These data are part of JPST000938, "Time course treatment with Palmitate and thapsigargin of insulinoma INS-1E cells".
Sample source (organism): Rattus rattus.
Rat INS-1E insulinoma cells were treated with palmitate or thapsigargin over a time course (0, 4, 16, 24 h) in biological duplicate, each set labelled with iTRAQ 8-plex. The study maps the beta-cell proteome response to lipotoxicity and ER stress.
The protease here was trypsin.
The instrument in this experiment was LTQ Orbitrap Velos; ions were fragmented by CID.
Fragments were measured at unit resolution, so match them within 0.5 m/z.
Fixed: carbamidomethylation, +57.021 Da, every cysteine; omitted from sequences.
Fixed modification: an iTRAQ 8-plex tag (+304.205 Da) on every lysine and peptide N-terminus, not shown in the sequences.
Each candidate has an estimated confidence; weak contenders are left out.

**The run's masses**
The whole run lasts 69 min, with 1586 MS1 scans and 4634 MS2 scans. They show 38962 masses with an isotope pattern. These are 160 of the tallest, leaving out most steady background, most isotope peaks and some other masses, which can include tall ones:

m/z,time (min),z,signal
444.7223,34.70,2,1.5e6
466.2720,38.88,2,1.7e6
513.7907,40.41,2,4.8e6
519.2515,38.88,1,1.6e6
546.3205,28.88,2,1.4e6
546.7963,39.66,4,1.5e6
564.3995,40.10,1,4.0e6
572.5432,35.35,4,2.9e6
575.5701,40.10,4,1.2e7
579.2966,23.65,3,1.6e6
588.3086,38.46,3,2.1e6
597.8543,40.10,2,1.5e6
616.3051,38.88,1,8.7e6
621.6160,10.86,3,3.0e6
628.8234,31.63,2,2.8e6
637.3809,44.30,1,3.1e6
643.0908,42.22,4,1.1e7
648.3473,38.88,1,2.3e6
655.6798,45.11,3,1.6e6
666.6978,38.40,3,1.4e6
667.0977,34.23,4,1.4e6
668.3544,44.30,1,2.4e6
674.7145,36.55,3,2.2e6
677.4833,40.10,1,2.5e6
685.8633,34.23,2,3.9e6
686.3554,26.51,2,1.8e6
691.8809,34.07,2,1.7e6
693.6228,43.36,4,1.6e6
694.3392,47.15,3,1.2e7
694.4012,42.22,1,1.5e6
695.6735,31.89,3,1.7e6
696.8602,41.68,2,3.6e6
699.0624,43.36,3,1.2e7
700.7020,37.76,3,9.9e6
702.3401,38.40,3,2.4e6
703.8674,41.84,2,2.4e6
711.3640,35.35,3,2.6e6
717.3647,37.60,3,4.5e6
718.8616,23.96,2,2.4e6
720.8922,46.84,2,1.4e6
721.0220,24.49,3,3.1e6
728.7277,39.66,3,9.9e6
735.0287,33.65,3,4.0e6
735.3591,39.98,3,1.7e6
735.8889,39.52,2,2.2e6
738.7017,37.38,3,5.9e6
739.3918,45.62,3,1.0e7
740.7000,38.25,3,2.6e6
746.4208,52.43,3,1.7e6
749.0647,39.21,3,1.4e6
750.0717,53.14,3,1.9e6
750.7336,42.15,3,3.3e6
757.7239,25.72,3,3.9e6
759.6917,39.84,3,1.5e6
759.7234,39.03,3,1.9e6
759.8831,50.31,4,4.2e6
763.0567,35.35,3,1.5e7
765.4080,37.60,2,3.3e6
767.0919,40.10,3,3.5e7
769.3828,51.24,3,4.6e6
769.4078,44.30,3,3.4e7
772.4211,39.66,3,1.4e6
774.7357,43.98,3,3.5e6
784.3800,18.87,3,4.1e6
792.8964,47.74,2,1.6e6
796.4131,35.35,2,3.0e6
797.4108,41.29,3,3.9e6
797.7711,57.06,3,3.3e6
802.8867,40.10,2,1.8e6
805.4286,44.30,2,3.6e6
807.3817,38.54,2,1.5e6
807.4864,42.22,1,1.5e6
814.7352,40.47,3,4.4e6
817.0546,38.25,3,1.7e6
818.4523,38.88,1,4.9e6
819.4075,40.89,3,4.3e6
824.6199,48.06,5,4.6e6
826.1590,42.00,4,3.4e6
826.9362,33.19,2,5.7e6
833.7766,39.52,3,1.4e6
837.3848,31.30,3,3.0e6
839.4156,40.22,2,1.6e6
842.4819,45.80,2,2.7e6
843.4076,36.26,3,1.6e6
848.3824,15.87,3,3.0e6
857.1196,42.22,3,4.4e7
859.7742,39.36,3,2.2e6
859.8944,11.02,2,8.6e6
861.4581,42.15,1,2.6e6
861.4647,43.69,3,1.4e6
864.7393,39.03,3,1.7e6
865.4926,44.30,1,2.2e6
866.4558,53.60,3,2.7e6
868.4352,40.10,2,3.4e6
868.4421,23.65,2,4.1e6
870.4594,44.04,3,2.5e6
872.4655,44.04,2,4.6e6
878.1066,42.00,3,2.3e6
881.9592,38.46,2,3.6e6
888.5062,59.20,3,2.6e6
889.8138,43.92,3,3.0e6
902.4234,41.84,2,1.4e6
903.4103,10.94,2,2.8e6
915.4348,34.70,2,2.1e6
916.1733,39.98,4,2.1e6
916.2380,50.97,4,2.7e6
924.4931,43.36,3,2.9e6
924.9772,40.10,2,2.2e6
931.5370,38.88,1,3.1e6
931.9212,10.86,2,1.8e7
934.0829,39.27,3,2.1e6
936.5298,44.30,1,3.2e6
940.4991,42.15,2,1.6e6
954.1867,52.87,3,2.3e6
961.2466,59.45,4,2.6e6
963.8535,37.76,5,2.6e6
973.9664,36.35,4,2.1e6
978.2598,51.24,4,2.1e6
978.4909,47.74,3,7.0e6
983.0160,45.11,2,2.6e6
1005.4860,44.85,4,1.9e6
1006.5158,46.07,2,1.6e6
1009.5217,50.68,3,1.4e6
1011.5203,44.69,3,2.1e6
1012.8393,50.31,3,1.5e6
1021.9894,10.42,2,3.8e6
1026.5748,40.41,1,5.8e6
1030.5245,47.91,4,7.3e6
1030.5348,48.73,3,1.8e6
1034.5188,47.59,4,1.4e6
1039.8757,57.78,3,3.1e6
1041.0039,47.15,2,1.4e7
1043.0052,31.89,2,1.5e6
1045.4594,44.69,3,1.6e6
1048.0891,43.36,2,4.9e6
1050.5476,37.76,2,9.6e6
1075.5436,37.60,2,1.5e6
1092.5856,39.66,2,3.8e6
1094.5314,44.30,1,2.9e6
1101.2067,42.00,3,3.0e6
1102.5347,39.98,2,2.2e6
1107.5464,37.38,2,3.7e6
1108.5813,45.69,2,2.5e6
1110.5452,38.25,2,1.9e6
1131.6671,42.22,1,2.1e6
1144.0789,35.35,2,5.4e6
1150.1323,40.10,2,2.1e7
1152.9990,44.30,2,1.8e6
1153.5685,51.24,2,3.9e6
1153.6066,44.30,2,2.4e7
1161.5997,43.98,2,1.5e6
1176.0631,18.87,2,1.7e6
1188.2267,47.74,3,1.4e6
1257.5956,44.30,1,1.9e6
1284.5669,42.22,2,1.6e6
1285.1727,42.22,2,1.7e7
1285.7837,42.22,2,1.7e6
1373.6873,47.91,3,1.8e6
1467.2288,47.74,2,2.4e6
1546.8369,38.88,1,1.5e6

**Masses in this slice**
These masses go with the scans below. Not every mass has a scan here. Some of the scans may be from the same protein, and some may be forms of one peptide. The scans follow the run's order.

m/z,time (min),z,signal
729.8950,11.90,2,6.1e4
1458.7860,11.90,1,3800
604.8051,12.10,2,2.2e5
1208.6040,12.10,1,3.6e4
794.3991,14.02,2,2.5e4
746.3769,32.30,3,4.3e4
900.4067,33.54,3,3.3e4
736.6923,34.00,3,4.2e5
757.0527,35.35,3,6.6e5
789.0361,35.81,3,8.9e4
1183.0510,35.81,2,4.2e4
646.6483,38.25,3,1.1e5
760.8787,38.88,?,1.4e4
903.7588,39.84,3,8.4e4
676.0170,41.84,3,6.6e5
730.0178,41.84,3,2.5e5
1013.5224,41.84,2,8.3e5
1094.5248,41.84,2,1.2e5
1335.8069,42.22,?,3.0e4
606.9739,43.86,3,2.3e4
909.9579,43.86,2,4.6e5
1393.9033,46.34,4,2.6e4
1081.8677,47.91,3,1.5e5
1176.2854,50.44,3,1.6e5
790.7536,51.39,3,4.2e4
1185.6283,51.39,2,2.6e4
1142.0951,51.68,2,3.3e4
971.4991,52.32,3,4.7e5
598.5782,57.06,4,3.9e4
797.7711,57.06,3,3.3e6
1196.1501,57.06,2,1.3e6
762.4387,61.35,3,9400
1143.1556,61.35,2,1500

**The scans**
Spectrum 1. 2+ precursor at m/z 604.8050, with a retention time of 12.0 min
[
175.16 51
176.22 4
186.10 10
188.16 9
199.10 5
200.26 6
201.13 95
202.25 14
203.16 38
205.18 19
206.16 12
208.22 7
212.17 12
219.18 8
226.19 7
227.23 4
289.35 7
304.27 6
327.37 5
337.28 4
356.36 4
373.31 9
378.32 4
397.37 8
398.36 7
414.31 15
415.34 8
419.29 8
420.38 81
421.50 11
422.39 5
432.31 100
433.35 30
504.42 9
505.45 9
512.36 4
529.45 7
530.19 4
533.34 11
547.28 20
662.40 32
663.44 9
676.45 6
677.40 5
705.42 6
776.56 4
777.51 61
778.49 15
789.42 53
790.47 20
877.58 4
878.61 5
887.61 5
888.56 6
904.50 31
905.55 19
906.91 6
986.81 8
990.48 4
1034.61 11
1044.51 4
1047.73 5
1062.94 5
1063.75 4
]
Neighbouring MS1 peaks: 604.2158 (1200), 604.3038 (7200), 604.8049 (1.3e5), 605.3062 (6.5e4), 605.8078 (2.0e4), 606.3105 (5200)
Best match: DLEDQER
Conf.: 0.90
Labelled peaks:
y1 175.16
y2 304.27
y3 432.31
y4 547.28
y5 676.45
y6 789.42
b1 420.38
b2 533.34
b3 662.40
b4 777.51
b5 905.55
b6 1034.61
y3-H2O 414.31
y4-NH3 530.19
b5-H2O 887.61
b5-NH3 888.56
a5 877.58
b1 M+1 421.50
y3 M+1 433.35
b3 M+1 663.44
b4 M+1 778.49
y6 M+1 790.47

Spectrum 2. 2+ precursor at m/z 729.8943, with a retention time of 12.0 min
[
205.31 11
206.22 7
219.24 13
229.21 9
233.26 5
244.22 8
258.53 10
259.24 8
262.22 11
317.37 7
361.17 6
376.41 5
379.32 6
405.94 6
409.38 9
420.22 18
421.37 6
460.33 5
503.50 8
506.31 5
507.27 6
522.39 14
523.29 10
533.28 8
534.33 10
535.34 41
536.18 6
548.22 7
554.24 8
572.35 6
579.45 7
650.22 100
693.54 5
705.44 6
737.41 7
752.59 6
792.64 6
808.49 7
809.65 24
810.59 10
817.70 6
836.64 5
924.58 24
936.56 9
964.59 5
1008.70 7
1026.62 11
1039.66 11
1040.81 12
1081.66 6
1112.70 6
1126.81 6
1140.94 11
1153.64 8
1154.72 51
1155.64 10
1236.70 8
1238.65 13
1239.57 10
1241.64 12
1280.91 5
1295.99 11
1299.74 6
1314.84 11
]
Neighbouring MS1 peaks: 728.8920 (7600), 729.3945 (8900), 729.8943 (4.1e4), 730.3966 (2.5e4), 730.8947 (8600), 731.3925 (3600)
Best match: DDDSVTAK
Conf.: 0.90
Labelled peaks:
y2 522.39
y5 809.65
y6 924.58
y7 1039.66
b1 420.22
b2 535.34
b3 650.22
b4 737.41
b7 1008.70
y4-NH3 705.44
y5-NH3 792.64
a2 507.27
a5 808.49
b1 M+1 421.37
b2 M+1 536.18
y5 M+1 810.59

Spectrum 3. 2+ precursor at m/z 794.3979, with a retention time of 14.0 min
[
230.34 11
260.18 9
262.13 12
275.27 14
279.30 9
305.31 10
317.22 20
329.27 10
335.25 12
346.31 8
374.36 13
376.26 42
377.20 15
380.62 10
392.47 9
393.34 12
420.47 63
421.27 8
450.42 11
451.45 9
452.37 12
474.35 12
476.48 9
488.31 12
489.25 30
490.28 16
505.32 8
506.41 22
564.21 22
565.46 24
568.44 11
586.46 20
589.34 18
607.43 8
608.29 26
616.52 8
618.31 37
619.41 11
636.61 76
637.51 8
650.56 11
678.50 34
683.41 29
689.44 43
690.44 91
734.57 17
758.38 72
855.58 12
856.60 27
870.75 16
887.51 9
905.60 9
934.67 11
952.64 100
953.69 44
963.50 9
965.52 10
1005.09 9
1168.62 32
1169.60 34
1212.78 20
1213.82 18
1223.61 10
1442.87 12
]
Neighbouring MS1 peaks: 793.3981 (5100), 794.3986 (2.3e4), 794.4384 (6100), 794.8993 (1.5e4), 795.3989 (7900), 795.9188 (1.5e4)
Best match: DSEPPGPIDNSR
Conf.: 0.99
Labelled peaks:
y2 262.13
y3 376.26
y7 758.38
y8 855.58
y9 952.64
y11 1168.62
b1 420.47
b3 636.61
b6 887.51
b9 1212.78
y4-NH3 474.35
y5-H2O 586.46
y6-H2O 683.41
y9-H2O 934.67
b2-H2O 489.25
b3-H2O 618.31
a1 392.47
a3 608.29
y3 M+1 377.20
b1 M+1 421.27
b3-H2O M+1 619.41
b3 M+1 637.51
y9 M+1 953.69
b9 M+1 1213.82

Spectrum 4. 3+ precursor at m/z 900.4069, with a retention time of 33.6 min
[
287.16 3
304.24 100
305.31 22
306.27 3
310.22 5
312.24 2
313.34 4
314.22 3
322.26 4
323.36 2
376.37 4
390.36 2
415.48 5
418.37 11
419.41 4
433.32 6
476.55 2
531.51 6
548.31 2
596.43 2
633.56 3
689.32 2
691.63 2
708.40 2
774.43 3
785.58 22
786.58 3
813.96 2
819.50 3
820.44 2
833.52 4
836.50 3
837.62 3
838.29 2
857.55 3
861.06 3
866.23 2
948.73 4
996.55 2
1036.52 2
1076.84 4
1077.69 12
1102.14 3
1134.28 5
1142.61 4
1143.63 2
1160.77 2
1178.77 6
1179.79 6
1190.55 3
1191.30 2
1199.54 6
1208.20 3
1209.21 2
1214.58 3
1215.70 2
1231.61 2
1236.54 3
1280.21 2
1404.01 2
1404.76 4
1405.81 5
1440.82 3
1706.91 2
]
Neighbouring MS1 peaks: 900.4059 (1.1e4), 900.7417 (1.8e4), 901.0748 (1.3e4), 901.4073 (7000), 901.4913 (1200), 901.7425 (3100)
Best match: LLCQEETPEAM(+15.99)EDERDEER
Conf.: 0.99
Labelled peaks:
y2 304.24
y3 433.32
y4 548.31
y6 833.52
b1 418.37
b2 531.51
b3 691.63
b4 819.50
b7 1178.77
b9 1404.76
b16++ 1134.28
b7-H2O 1160.77
a1 390.36
b6 or y8 1077.69
b1 M+1 419.41
b4 M+1 820.44

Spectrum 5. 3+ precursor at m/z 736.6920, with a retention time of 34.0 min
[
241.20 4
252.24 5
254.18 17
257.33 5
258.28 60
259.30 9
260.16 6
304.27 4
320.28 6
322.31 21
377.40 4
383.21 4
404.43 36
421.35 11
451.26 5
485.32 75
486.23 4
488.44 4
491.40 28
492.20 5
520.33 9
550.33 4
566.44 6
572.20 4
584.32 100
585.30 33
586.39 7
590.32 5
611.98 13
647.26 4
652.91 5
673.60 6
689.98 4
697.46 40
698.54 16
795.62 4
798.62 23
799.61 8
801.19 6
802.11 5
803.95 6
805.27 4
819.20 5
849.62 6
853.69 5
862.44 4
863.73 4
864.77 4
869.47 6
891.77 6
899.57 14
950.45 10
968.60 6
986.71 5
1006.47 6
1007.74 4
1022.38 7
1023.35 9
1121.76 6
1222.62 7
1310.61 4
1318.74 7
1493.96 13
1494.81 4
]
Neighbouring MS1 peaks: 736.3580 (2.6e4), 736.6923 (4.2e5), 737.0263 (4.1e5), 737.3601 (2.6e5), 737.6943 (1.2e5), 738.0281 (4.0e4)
Best match: not identified

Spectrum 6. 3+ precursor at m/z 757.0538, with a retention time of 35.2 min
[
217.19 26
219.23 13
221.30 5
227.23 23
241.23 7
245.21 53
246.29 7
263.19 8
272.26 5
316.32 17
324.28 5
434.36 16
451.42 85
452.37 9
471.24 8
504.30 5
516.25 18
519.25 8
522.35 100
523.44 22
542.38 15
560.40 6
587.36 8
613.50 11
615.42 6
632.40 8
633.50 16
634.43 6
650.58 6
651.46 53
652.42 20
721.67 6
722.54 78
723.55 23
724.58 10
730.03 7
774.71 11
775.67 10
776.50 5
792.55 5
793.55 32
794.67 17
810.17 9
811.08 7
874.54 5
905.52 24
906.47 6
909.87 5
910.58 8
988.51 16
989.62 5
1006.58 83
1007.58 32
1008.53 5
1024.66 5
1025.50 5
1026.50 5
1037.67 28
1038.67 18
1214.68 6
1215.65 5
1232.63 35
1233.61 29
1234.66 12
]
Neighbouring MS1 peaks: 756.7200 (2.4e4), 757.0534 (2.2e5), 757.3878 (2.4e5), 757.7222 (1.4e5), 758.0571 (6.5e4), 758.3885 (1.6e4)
Best match: none found

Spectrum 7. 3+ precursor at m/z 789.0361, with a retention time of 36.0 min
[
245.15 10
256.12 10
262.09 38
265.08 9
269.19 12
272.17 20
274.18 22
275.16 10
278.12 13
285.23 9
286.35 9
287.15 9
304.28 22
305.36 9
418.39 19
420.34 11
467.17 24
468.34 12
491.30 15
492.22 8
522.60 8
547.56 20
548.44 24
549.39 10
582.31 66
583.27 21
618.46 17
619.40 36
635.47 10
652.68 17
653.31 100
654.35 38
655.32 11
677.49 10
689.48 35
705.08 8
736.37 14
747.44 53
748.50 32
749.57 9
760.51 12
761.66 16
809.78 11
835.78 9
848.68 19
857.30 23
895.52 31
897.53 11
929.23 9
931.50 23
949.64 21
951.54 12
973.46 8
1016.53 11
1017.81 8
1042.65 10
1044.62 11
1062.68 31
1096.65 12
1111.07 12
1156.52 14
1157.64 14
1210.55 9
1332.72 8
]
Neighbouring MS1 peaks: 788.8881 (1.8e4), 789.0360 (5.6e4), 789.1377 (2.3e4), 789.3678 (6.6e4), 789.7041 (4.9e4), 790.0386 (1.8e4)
Best match: DAQQTTLM(+15.99)NM(+15.99)EIADYER
Conf.: 0.99
Labelled peaks:
y2 304.28
y3 467.17
y4 582.31
y5 653.31
y7 895.52
y8 1042.65
y9 1156.52
y10++ 652.68
y13++ 809.78
y16++ 973.46
b1 420.34
b2 491.30
b3 619.40
b4 747.44
b6 949.64
b7 1062.68
b12++ 857.30
b6-H2O 931.50
b7-H2O 1044.62
y4 M+1 583.27
y5 M+1 654.35
b4 M+1 748.50

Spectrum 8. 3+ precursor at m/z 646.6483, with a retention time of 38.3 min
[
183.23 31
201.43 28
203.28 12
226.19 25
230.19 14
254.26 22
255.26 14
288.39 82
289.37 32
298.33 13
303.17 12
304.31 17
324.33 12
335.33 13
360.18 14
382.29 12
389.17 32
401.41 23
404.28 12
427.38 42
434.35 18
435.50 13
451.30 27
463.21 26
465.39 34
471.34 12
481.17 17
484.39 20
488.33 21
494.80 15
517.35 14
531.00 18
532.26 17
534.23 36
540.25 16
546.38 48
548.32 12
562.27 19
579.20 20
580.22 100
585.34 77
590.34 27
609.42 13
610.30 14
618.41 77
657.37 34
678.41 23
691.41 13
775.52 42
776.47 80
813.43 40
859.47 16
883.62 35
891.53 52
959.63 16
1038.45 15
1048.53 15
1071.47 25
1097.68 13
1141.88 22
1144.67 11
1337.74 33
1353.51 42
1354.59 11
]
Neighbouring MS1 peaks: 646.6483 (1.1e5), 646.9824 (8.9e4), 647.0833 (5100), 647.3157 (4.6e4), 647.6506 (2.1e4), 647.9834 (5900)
Best match: CDPVDFSNNPEALR
Conf.: 0.99
Labelled peaks:
y2 288.39
y4 488.33
y5 585.34
y7 813.43
b1 465.39
b2 580.22
b4 776.47
b5 891.53
b6 1038.45
b9 1353.51
y4-NH3 471.34
b2-H2O 562.27
b9 M+1 1354.59

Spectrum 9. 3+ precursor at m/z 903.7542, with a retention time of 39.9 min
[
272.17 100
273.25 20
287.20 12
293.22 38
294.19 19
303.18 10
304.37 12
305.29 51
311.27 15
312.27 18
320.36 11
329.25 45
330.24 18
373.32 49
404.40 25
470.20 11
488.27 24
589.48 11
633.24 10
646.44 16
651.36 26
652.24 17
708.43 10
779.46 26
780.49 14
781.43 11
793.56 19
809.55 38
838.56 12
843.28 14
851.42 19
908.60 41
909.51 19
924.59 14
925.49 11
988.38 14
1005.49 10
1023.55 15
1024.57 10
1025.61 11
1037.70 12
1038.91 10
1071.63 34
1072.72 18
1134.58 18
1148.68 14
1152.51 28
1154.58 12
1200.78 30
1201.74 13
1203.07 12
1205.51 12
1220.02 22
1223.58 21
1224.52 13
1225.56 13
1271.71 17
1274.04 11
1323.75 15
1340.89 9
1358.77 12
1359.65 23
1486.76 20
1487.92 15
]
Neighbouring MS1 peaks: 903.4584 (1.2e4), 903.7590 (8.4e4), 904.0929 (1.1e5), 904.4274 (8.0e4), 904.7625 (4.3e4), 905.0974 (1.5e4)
Best match: VGQGYVYEASQAEQDEYDTPR
Conf.: 0.99
Labelled peaks:
y2 272.17
y3 373.32
y4 488.27
y5 651.36
y8 1023.55
y9 1152.51
y10 1223.58
b1 404.40
b3 589.48
b4 646.44
b5 809.55
b6 908.60
b7 1071.63
b8 1200.78
b9 1271.71
b10 1358.77
b11 1486.76
b12++ 779.46
y8-H2O 1005.49
b6 M+1 909.51
y8 M+1 1024.57
b7 M+1 1072.72
b8 M+1 1201.74
y10 M+1 1224.52
b11 M+1 1487.92

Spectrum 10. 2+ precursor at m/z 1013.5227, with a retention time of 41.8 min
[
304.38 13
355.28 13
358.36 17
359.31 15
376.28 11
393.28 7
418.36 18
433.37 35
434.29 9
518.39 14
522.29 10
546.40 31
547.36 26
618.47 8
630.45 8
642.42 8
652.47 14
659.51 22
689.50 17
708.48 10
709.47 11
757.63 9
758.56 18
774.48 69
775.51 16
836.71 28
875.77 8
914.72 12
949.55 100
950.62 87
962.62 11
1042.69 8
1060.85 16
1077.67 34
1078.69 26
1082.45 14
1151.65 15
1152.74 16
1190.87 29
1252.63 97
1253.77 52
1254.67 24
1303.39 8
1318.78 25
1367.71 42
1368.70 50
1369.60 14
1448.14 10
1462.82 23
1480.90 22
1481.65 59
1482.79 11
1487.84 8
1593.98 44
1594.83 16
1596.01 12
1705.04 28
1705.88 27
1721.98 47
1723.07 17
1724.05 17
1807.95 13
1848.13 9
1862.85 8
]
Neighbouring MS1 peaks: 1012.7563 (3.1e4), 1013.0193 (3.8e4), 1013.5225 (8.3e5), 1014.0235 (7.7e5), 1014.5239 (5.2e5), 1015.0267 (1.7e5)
Best match: QLLDTSDIQGEEFAR
Conf.: 0.99
Labelled peaks:
y3 393.28
y4 522.29
y6 708.48
y8 949.55
y10 1151.65
y11 1252.63
y12 1367.71
y13 1480.90
y14 1593.98
b1 433.37
b2 546.40
b3 659.51
b4 774.48
b6 962.62
b7 1077.67
b8 1190.87
b9 1318.78
y3-NH3 376.28
y13-H2O 1462.82
b3-NH3 642.42
b4-NH3 757.63
b11-NH3 1487.84
a2 518.39
b1 M+1 434.29
b4 M+1 775.51
b7 M+1 1078.69
y11 M+1 1253.77
y14 M+1 1594.83

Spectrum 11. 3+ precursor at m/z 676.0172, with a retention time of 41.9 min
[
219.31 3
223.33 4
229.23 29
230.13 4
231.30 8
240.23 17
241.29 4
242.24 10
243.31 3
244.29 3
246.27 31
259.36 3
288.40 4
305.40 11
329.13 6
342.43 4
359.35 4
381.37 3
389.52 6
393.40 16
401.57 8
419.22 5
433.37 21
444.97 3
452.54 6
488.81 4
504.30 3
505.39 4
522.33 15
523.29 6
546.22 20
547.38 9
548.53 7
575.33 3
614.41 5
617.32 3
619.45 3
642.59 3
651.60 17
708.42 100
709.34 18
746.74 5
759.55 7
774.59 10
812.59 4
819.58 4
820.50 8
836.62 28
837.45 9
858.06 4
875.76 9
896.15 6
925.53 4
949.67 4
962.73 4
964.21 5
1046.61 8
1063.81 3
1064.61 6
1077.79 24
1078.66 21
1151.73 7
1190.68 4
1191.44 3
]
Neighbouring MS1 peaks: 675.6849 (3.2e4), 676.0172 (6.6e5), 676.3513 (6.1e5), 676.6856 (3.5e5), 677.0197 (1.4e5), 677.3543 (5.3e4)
Same neutral mass as scan 10, in a different charge state and at about the same time. Recurring here: that scan's b6, b7, b8, y3, y4, y6, y8 and y10.
Best match: QLLDTSDIQGEEFAR
Conf.: 0.99
Labelled peaks:
y2 246.27
y3 393.40
y4 522.33
y6 708.42
y7 836.62
y8 949.67
y9 1064.61
y10 1151.73
b1 433.37
b2 546.22
b4 774.59
b5 875.76
b6 962.73
b7 1077.79
b8 1190.68
y2-NH3 229.23
y4-H2O 504.30
y4-NH3 505.39
y9-H2O 1046.61
b3-NH3 642.59
y4 M+1 523.29
b2 M+1 547.38
y6 M+1 709.34
y7 M+1 837.45

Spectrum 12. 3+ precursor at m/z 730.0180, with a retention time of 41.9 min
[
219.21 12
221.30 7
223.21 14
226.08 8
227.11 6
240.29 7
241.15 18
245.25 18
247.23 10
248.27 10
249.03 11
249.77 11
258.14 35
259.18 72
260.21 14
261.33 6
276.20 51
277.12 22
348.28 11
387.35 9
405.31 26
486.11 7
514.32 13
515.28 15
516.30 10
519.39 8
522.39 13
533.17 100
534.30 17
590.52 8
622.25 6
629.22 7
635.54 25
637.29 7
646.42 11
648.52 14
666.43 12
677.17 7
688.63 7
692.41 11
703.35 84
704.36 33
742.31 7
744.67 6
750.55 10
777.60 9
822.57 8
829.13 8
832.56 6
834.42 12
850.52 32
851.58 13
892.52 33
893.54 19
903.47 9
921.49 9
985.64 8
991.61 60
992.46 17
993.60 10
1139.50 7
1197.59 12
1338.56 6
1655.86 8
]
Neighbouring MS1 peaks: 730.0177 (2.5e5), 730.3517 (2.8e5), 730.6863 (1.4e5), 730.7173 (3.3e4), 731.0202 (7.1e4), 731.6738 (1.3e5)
Best match: TLEEDVM(+15.99)EAM(+15.99)GIQETR
Conf.: 0.99
Labelled peaks:
y2 276.20
y3 405.31
y4 533.17
y5 646.42
y6 703.35
y7 850.52
y8 921.49
y10 1197.59
b2 519.39
b3 648.52
b4 777.60
b6 991.61
b12 1655.86
y2-NH3 259.18
y3-H2O 387.35
y4-H2O 515.28
y7-H2O 832.56
y8-H2O 903.47
y10-H2O++ 590.52
b5 or b13++ 892.52
y4 M+1 534.30
y6 M+1 704.36
y7 M+1 851.58
b6 M+1 992.46

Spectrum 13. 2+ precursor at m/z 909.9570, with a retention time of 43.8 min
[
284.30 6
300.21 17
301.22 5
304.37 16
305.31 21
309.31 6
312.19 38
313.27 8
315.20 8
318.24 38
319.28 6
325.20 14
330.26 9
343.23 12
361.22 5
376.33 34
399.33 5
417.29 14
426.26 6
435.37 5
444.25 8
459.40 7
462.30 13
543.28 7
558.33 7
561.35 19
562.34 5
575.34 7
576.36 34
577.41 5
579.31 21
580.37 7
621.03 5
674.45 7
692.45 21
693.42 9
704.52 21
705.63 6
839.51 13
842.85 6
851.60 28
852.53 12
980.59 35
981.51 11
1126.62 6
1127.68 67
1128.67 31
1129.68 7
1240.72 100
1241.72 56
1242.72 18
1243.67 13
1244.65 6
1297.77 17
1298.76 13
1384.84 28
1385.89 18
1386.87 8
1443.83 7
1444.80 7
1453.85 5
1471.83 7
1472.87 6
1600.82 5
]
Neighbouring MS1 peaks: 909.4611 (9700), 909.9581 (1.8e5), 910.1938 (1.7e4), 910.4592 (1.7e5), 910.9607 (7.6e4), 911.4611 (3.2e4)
Best match: ATVQM(+15.99)EFLGSSETV
Conf.: 0.99
Labelled peaks:
y4 435.37
y6 579.31
y7 692.45
y8 839.51
y11 1243.67
b1 376.33
b3 576.36
b4 704.52
b5 851.60
b6 980.59
b7 1127.68
b8 1240.72
b9 1297.77
b10 1384.84
b11 1471.83
b12 1600.82
y3-H2O 330.26
y4-H2O 417.29
y6-H2O 561.35
y7-H2O 674.45
b2-H2O 459.40
b3-H2O 558.33
b11-H2O 1453.85
b3 M+1 577.41
y6 M+1 580.37
y7 M+1 693.42
b4 M+1 705.63
b5 M+1 852.53
b6 M+1 981.51
b7 M+1 1128.67
b8 M+1 1241.72
y11 M+1 1244.65
b9 M+1 1298.76
b10 M+1 1385.89
b11 M+1 1472.87

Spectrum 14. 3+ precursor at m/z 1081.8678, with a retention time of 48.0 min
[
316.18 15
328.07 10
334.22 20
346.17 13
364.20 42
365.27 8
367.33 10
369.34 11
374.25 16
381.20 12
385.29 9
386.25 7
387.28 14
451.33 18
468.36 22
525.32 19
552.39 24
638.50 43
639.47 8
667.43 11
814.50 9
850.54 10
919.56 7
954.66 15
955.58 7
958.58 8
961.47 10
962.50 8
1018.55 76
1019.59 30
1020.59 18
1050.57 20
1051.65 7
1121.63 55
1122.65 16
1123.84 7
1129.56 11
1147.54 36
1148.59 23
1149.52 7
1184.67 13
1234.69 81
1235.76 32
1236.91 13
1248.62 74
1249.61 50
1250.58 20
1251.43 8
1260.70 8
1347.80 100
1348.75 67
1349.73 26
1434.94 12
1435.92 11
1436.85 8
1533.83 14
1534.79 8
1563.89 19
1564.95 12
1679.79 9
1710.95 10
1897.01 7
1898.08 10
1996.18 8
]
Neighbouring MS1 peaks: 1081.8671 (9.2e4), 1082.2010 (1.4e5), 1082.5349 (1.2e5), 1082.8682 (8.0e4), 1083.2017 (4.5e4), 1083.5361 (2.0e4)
Best match: YGLPDSLAILSEM(+15.99)GEVTEGMM(+31.99)DTK
Conf.: 0.50
Next best: YGLPDSLAILSEM(+15.99)GEVTEGM(+31.99)MDTK (confidence 0.40)
The site of the modification is ambiguous.
Labelled peaks, assuming the first:
y1 451.33
y2 552.39
y3 667.43
y3++ 334.22
y5 961.47
y6 1018.55
y7 1147.54
y8 1248.62
y11 1533.83
b1 468.36
b2 525.32
b3 638.50
b5 850.54
b7 1050.57
b8 1121.63
b9 1234.69
b11 1434.94
b12 1563.89
b13 1710.95
b15 1897.01
b16 1996.18
y7-H2O 1129.56
b6-H2O 919.56
b10 or y9 1347.80
b3 M+1 639.47
y6 M+1 1019.59
b7 M+1 1051.65
b8 M+1 1122.65
y7 M+1 1148.59
b9 M+1 1235.76
y8 M+1 1249.61
b11 M+1 1435.92
y11 M+1 1534.79
b12 M+1 1564.95
b15 M+1 1898.08

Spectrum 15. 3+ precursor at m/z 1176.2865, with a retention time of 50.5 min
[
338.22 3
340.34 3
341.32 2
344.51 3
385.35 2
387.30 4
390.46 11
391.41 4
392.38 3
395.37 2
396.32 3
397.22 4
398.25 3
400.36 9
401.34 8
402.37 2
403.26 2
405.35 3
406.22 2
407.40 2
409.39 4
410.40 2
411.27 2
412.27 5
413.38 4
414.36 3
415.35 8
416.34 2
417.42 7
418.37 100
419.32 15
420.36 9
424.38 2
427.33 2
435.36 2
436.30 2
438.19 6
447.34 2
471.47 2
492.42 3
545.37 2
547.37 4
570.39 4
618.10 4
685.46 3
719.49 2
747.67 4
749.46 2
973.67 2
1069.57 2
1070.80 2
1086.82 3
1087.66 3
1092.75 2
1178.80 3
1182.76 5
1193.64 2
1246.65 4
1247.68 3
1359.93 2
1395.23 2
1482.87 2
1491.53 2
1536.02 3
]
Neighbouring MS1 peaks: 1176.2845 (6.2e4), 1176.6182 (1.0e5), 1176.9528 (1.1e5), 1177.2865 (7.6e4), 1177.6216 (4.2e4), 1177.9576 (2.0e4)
Best match: LEAEPELPLVQPVFVTVDPERDDVAAM(+15.99)AR
Conf.: 0.65
Next best: SATDSAARILM(+15.99)WTELFRGLGMTLSYLFR (confidence 0.10)
Different peptides fit this precursor.
Labelled peaks, assuming the first:
y7 749.46
y11 1246.65
b1 418.37
b2 547.37
y4-NH3 447.34
a1 390.46
b1 M+1 419.32
y11 M+1 1247.68

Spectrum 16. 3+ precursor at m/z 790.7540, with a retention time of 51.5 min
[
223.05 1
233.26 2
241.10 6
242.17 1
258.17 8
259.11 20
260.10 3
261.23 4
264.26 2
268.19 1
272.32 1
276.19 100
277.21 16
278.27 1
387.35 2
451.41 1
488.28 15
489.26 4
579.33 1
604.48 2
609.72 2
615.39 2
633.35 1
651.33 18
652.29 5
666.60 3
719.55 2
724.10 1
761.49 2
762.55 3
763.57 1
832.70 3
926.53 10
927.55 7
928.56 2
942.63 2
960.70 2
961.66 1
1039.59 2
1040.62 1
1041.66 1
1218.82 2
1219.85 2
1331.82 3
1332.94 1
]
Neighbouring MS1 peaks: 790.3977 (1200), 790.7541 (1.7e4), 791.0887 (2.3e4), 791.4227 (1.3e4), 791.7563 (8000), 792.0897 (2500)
Best match: SLVDLQEELLFQYPDTR
Conf.: 0.99
Labelled peaks:
y2 276.19
y4 488.28
y5 651.33
y7 926.53
y8 1039.59
b3 604.48
b5 832.70
b6 960.70
b9 1331.82
b9++ 666.60
y2-H2O 258.17
y2-NH3 259.11
y6-NH3 762.55
y4 M+1 489.26
y5 M+1 652.29
y6-NH3 M+1 763.57
y7 M+1 927.55
b6 M+1 961.66
y8 M+1 1040.62
b9 M+1 1332.94

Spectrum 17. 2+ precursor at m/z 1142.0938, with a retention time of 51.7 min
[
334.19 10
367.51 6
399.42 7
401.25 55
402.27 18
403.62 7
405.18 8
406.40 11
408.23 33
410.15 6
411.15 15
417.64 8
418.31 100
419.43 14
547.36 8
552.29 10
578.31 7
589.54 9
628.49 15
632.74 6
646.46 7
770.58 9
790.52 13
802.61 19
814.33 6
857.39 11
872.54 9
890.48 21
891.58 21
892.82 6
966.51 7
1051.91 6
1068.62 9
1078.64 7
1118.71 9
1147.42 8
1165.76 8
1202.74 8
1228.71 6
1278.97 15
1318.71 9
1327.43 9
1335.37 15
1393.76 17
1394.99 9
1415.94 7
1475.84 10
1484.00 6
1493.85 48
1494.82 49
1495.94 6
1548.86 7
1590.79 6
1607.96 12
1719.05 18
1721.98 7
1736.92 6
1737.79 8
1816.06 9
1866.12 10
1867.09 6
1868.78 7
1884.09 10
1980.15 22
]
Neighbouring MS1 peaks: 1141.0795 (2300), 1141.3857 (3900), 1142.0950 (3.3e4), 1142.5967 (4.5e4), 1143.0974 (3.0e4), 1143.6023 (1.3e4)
Best match: LEENPYDLDAW(+31.99)SILIR
Conf.: 0.65
Labelled peaks:
y3 401.25
y7 890.48
y9 1118.71
y12 1493.85
y13 1607.96
y14 1736.92
y15 1866.12
b1 418.31
b2 547.36
b4 790.52
b7 1165.76
b8 1278.97
b9 1393.76
y6-NH3 802.61
y7-H2O 872.54
y12-H2O 1475.84
y13-NH3 1590.79
y14-H2O 1719.05
y3 M+1 402.27
b1 M+1 419.43
y12 M+1 1494.82
y14 M+1 1737.79
y15 M+1 1867.09

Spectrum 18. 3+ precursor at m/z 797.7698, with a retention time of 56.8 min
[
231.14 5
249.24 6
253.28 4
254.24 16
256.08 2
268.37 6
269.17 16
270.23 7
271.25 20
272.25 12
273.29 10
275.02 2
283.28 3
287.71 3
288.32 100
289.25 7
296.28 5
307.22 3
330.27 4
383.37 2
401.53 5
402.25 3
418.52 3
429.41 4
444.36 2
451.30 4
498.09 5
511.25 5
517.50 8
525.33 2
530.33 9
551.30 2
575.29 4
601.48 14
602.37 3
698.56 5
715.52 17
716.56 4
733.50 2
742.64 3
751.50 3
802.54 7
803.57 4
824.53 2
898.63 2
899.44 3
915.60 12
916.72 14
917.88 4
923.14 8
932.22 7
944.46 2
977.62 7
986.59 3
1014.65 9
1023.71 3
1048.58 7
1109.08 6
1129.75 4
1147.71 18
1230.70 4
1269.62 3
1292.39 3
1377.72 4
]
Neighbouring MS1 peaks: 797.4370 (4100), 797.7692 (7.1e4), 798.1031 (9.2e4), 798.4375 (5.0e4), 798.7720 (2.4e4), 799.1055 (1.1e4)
Best match: IVEDSEAVTEVLSNAELLR
Conf.: 0.99
Labelled peaks:
y2 288.32
y3 401.53
y4 530.33
y5 601.48
y6 715.52
y7 802.54
y8 915.60
y9 1014.65
b1 418.52
b2 517.50
b6 977.62
b7 1048.58
b8 1147.71
b10 1377.72
y2-NH3 271.25
y3-H2O 383.37
y8-NH3 898.63
b8-H2O 1129.75
a4 733.50
y5 M+1 602.37
y6 M+1 716.56
y7 M+1 803.57

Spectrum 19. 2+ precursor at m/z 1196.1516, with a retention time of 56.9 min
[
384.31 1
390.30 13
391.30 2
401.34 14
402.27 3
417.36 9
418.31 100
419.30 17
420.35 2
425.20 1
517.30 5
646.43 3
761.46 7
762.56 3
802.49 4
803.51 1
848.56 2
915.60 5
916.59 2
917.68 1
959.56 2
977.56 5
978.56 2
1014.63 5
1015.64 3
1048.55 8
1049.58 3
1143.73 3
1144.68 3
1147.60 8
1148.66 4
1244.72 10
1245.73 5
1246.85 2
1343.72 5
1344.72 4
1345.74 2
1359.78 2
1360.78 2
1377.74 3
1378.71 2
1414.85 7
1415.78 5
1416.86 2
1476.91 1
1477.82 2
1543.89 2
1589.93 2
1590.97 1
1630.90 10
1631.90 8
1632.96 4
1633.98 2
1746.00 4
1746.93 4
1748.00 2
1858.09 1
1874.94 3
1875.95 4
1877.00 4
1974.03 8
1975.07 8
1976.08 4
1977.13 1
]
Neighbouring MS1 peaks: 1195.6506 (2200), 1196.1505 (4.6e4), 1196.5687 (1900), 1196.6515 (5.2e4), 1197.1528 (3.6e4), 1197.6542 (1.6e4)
Same neutral mass as scan 18, in a different charge state and at about the same time. The peaks in common include that scan's b6, b7, b8, b10, y3, y7, y8 and y9.
Best match: IVEDSEAVTEVLSNAELLR
Conf.: 0.99
Labelled peaks:
y3 401.34
y7 802.49
y8 915.60
y9 1014.63
y10 1143.73
y11 1244.72
y12 1343.72
y13 1414.85
y15 1630.90
y16 1746.00
y17 1874.94
y18 1974.03
b1 418.31
b2 517.30
b3 646.43
b4 761.46
b6 977.56
b7 1048.55
b8 1147.60
b10 1377.74
b12 1589.93
y3-NH3 384.31
b6-H2O 959.56
a1 390.30
y3 M+1 402.27
b1 M+1 419.30
b4 M+1 762.56
y7 M+1 803.51
y8 M+1 916.59
b6 M+1 978.56
y9 M+1 1015.64
b7 M+1 1049.58
b8 M+1 1148.66
y11 M+1 1245.73
y12 M+1 1344.72
b10 M+1 1378.71
y13 M+1 1415.78
b12 M+1 1590.97
y15 M+1 1631.90
y16 M+1 1746.93
y17 M+1 1875.95
y18 M+1 1975.07

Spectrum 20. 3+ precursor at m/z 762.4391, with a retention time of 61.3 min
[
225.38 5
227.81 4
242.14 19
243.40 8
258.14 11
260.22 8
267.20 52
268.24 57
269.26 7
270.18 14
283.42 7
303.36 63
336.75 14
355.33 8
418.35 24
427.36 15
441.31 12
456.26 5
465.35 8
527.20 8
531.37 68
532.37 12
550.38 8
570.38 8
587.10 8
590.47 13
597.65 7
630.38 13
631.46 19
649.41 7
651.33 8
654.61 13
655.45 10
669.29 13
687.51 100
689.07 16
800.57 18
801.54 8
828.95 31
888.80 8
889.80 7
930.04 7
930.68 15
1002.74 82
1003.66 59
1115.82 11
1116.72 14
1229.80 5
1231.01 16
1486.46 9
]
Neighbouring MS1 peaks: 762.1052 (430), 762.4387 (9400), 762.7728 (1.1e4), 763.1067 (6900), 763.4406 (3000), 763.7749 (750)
Best match: AVDEAVILLQEIGVLDQR
Conf.: 0.99
Labelled peaks:
y2 303.36
y3 418.35
y4 531.37
y5 630.38
y6 687.51
y7 800.57
y8++ 465.35
b3 590.47
b7 1002.74
b8 1115.82
b13++ 828.95
y4 M+1 532.37
y7 M+1 801.54
b7 M+1 1003.66

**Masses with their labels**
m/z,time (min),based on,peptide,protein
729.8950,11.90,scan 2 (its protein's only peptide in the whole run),DDDSVTAK,Git2 (rests on one peptide)
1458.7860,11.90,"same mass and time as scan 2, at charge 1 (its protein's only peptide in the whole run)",DDDSVTAK,Git2 (rests on one peptide)
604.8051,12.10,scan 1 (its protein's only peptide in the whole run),DLEDQER,Pold1 (rests on one peptide)
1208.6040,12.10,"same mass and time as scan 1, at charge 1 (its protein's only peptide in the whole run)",DLEDQER,Pold1 (rests on one peptide)
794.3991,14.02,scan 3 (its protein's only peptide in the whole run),DSEPPGPIDNSR,Usp20 (rests on one peptide)
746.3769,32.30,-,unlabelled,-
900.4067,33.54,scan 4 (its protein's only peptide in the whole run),LLCQEETPEAM(+15.99)EDERDEER,Mettl16 (rests on one peptide)
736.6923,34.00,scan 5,unlabelled,-
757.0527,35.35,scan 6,unlabelled,-
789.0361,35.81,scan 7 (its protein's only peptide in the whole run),DAQQTTLM(+15.99)NM(+15.99)EIADYER,Gcc2 (rests on one peptide)
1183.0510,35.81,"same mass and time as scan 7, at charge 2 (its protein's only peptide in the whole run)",DAQQTTLM(+15.99)NM(+15.99)EIADYER,Gcc2 (rests on one peptide)
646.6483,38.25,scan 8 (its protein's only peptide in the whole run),CDPVDFSNNPEALR,Elovl1 (rests on one peptide)
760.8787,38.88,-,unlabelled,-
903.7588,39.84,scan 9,VGQGYVYEASQAEQDEYDTPR,Bcar1
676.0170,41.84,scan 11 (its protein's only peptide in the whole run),QLLDTSDIQGEEFAR,Ripk2 (rests on one peptide)
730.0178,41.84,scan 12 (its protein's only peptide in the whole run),TLEEDVM(+15.99)EAM(+15.99)GIQETR,Mrpl24 (rests on one peptide)
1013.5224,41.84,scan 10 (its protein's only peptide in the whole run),QLLDTSDIQGEEFAR,Ripk2 (rests on one peptide)
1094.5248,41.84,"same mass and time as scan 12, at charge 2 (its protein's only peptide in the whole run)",TLEEDVM(+15.99)EAM(+15.99)GIQETR,Mrpl24 (rests on one peptide)
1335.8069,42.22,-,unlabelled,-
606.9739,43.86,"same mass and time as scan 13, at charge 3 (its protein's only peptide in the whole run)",ATVQM(+15.99)EFLGSSETV,Slc2a2 (rests on one peptide)
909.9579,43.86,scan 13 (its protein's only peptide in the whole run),ATVQM(+15.99)EFLGSSETV,Slc2a2 (rests on one peptide)
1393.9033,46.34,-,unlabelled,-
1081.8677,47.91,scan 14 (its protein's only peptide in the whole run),YGLPDSLAILSEM(+15.99)GEVTEGMM(+31.99)DTK (site uncertain),Ccdc47 (rests on one peptide)
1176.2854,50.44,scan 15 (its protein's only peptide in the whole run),LEAEPELPLVQPVFVTVDPERDDVAAM(+15.99)AR (uncertain),"Sco2, if the peptide is right (rests on one peptide)"
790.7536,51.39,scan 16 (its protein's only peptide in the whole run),SLVDLQEELLFQYPDTR,Aatf (rests on one peptide)
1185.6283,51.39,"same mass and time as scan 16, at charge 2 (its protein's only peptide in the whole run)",SLVDLQEELLFQYPDTR,Aatf (rests on one peptide)
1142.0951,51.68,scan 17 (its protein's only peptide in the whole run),LEENPYDLDAW(+31.99)SILIR (uncertain),"Cstf3, if the peptide is right (rests on one peptide)"
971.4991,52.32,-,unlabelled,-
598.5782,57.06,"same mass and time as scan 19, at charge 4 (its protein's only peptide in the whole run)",IVEDSEAVTEVLSNAELLR,Psmd5 (rests on one peptide)
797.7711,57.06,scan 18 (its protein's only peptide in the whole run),IVEDSEAVTEVLSNAELLR,Psmd5 (rests on one peptide)
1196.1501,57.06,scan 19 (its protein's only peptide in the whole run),IVEDSEAVTEVLSNAELLR,Psmd5 (rests on one peptide)
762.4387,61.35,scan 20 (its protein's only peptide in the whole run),AVDEAVILLQEIGVLDQR,Dhx30 (rests on one peptide)
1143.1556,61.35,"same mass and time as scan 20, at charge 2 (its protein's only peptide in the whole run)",AVDEAVILLQEIGVLDQR,Dhx30 (rests on one peptide)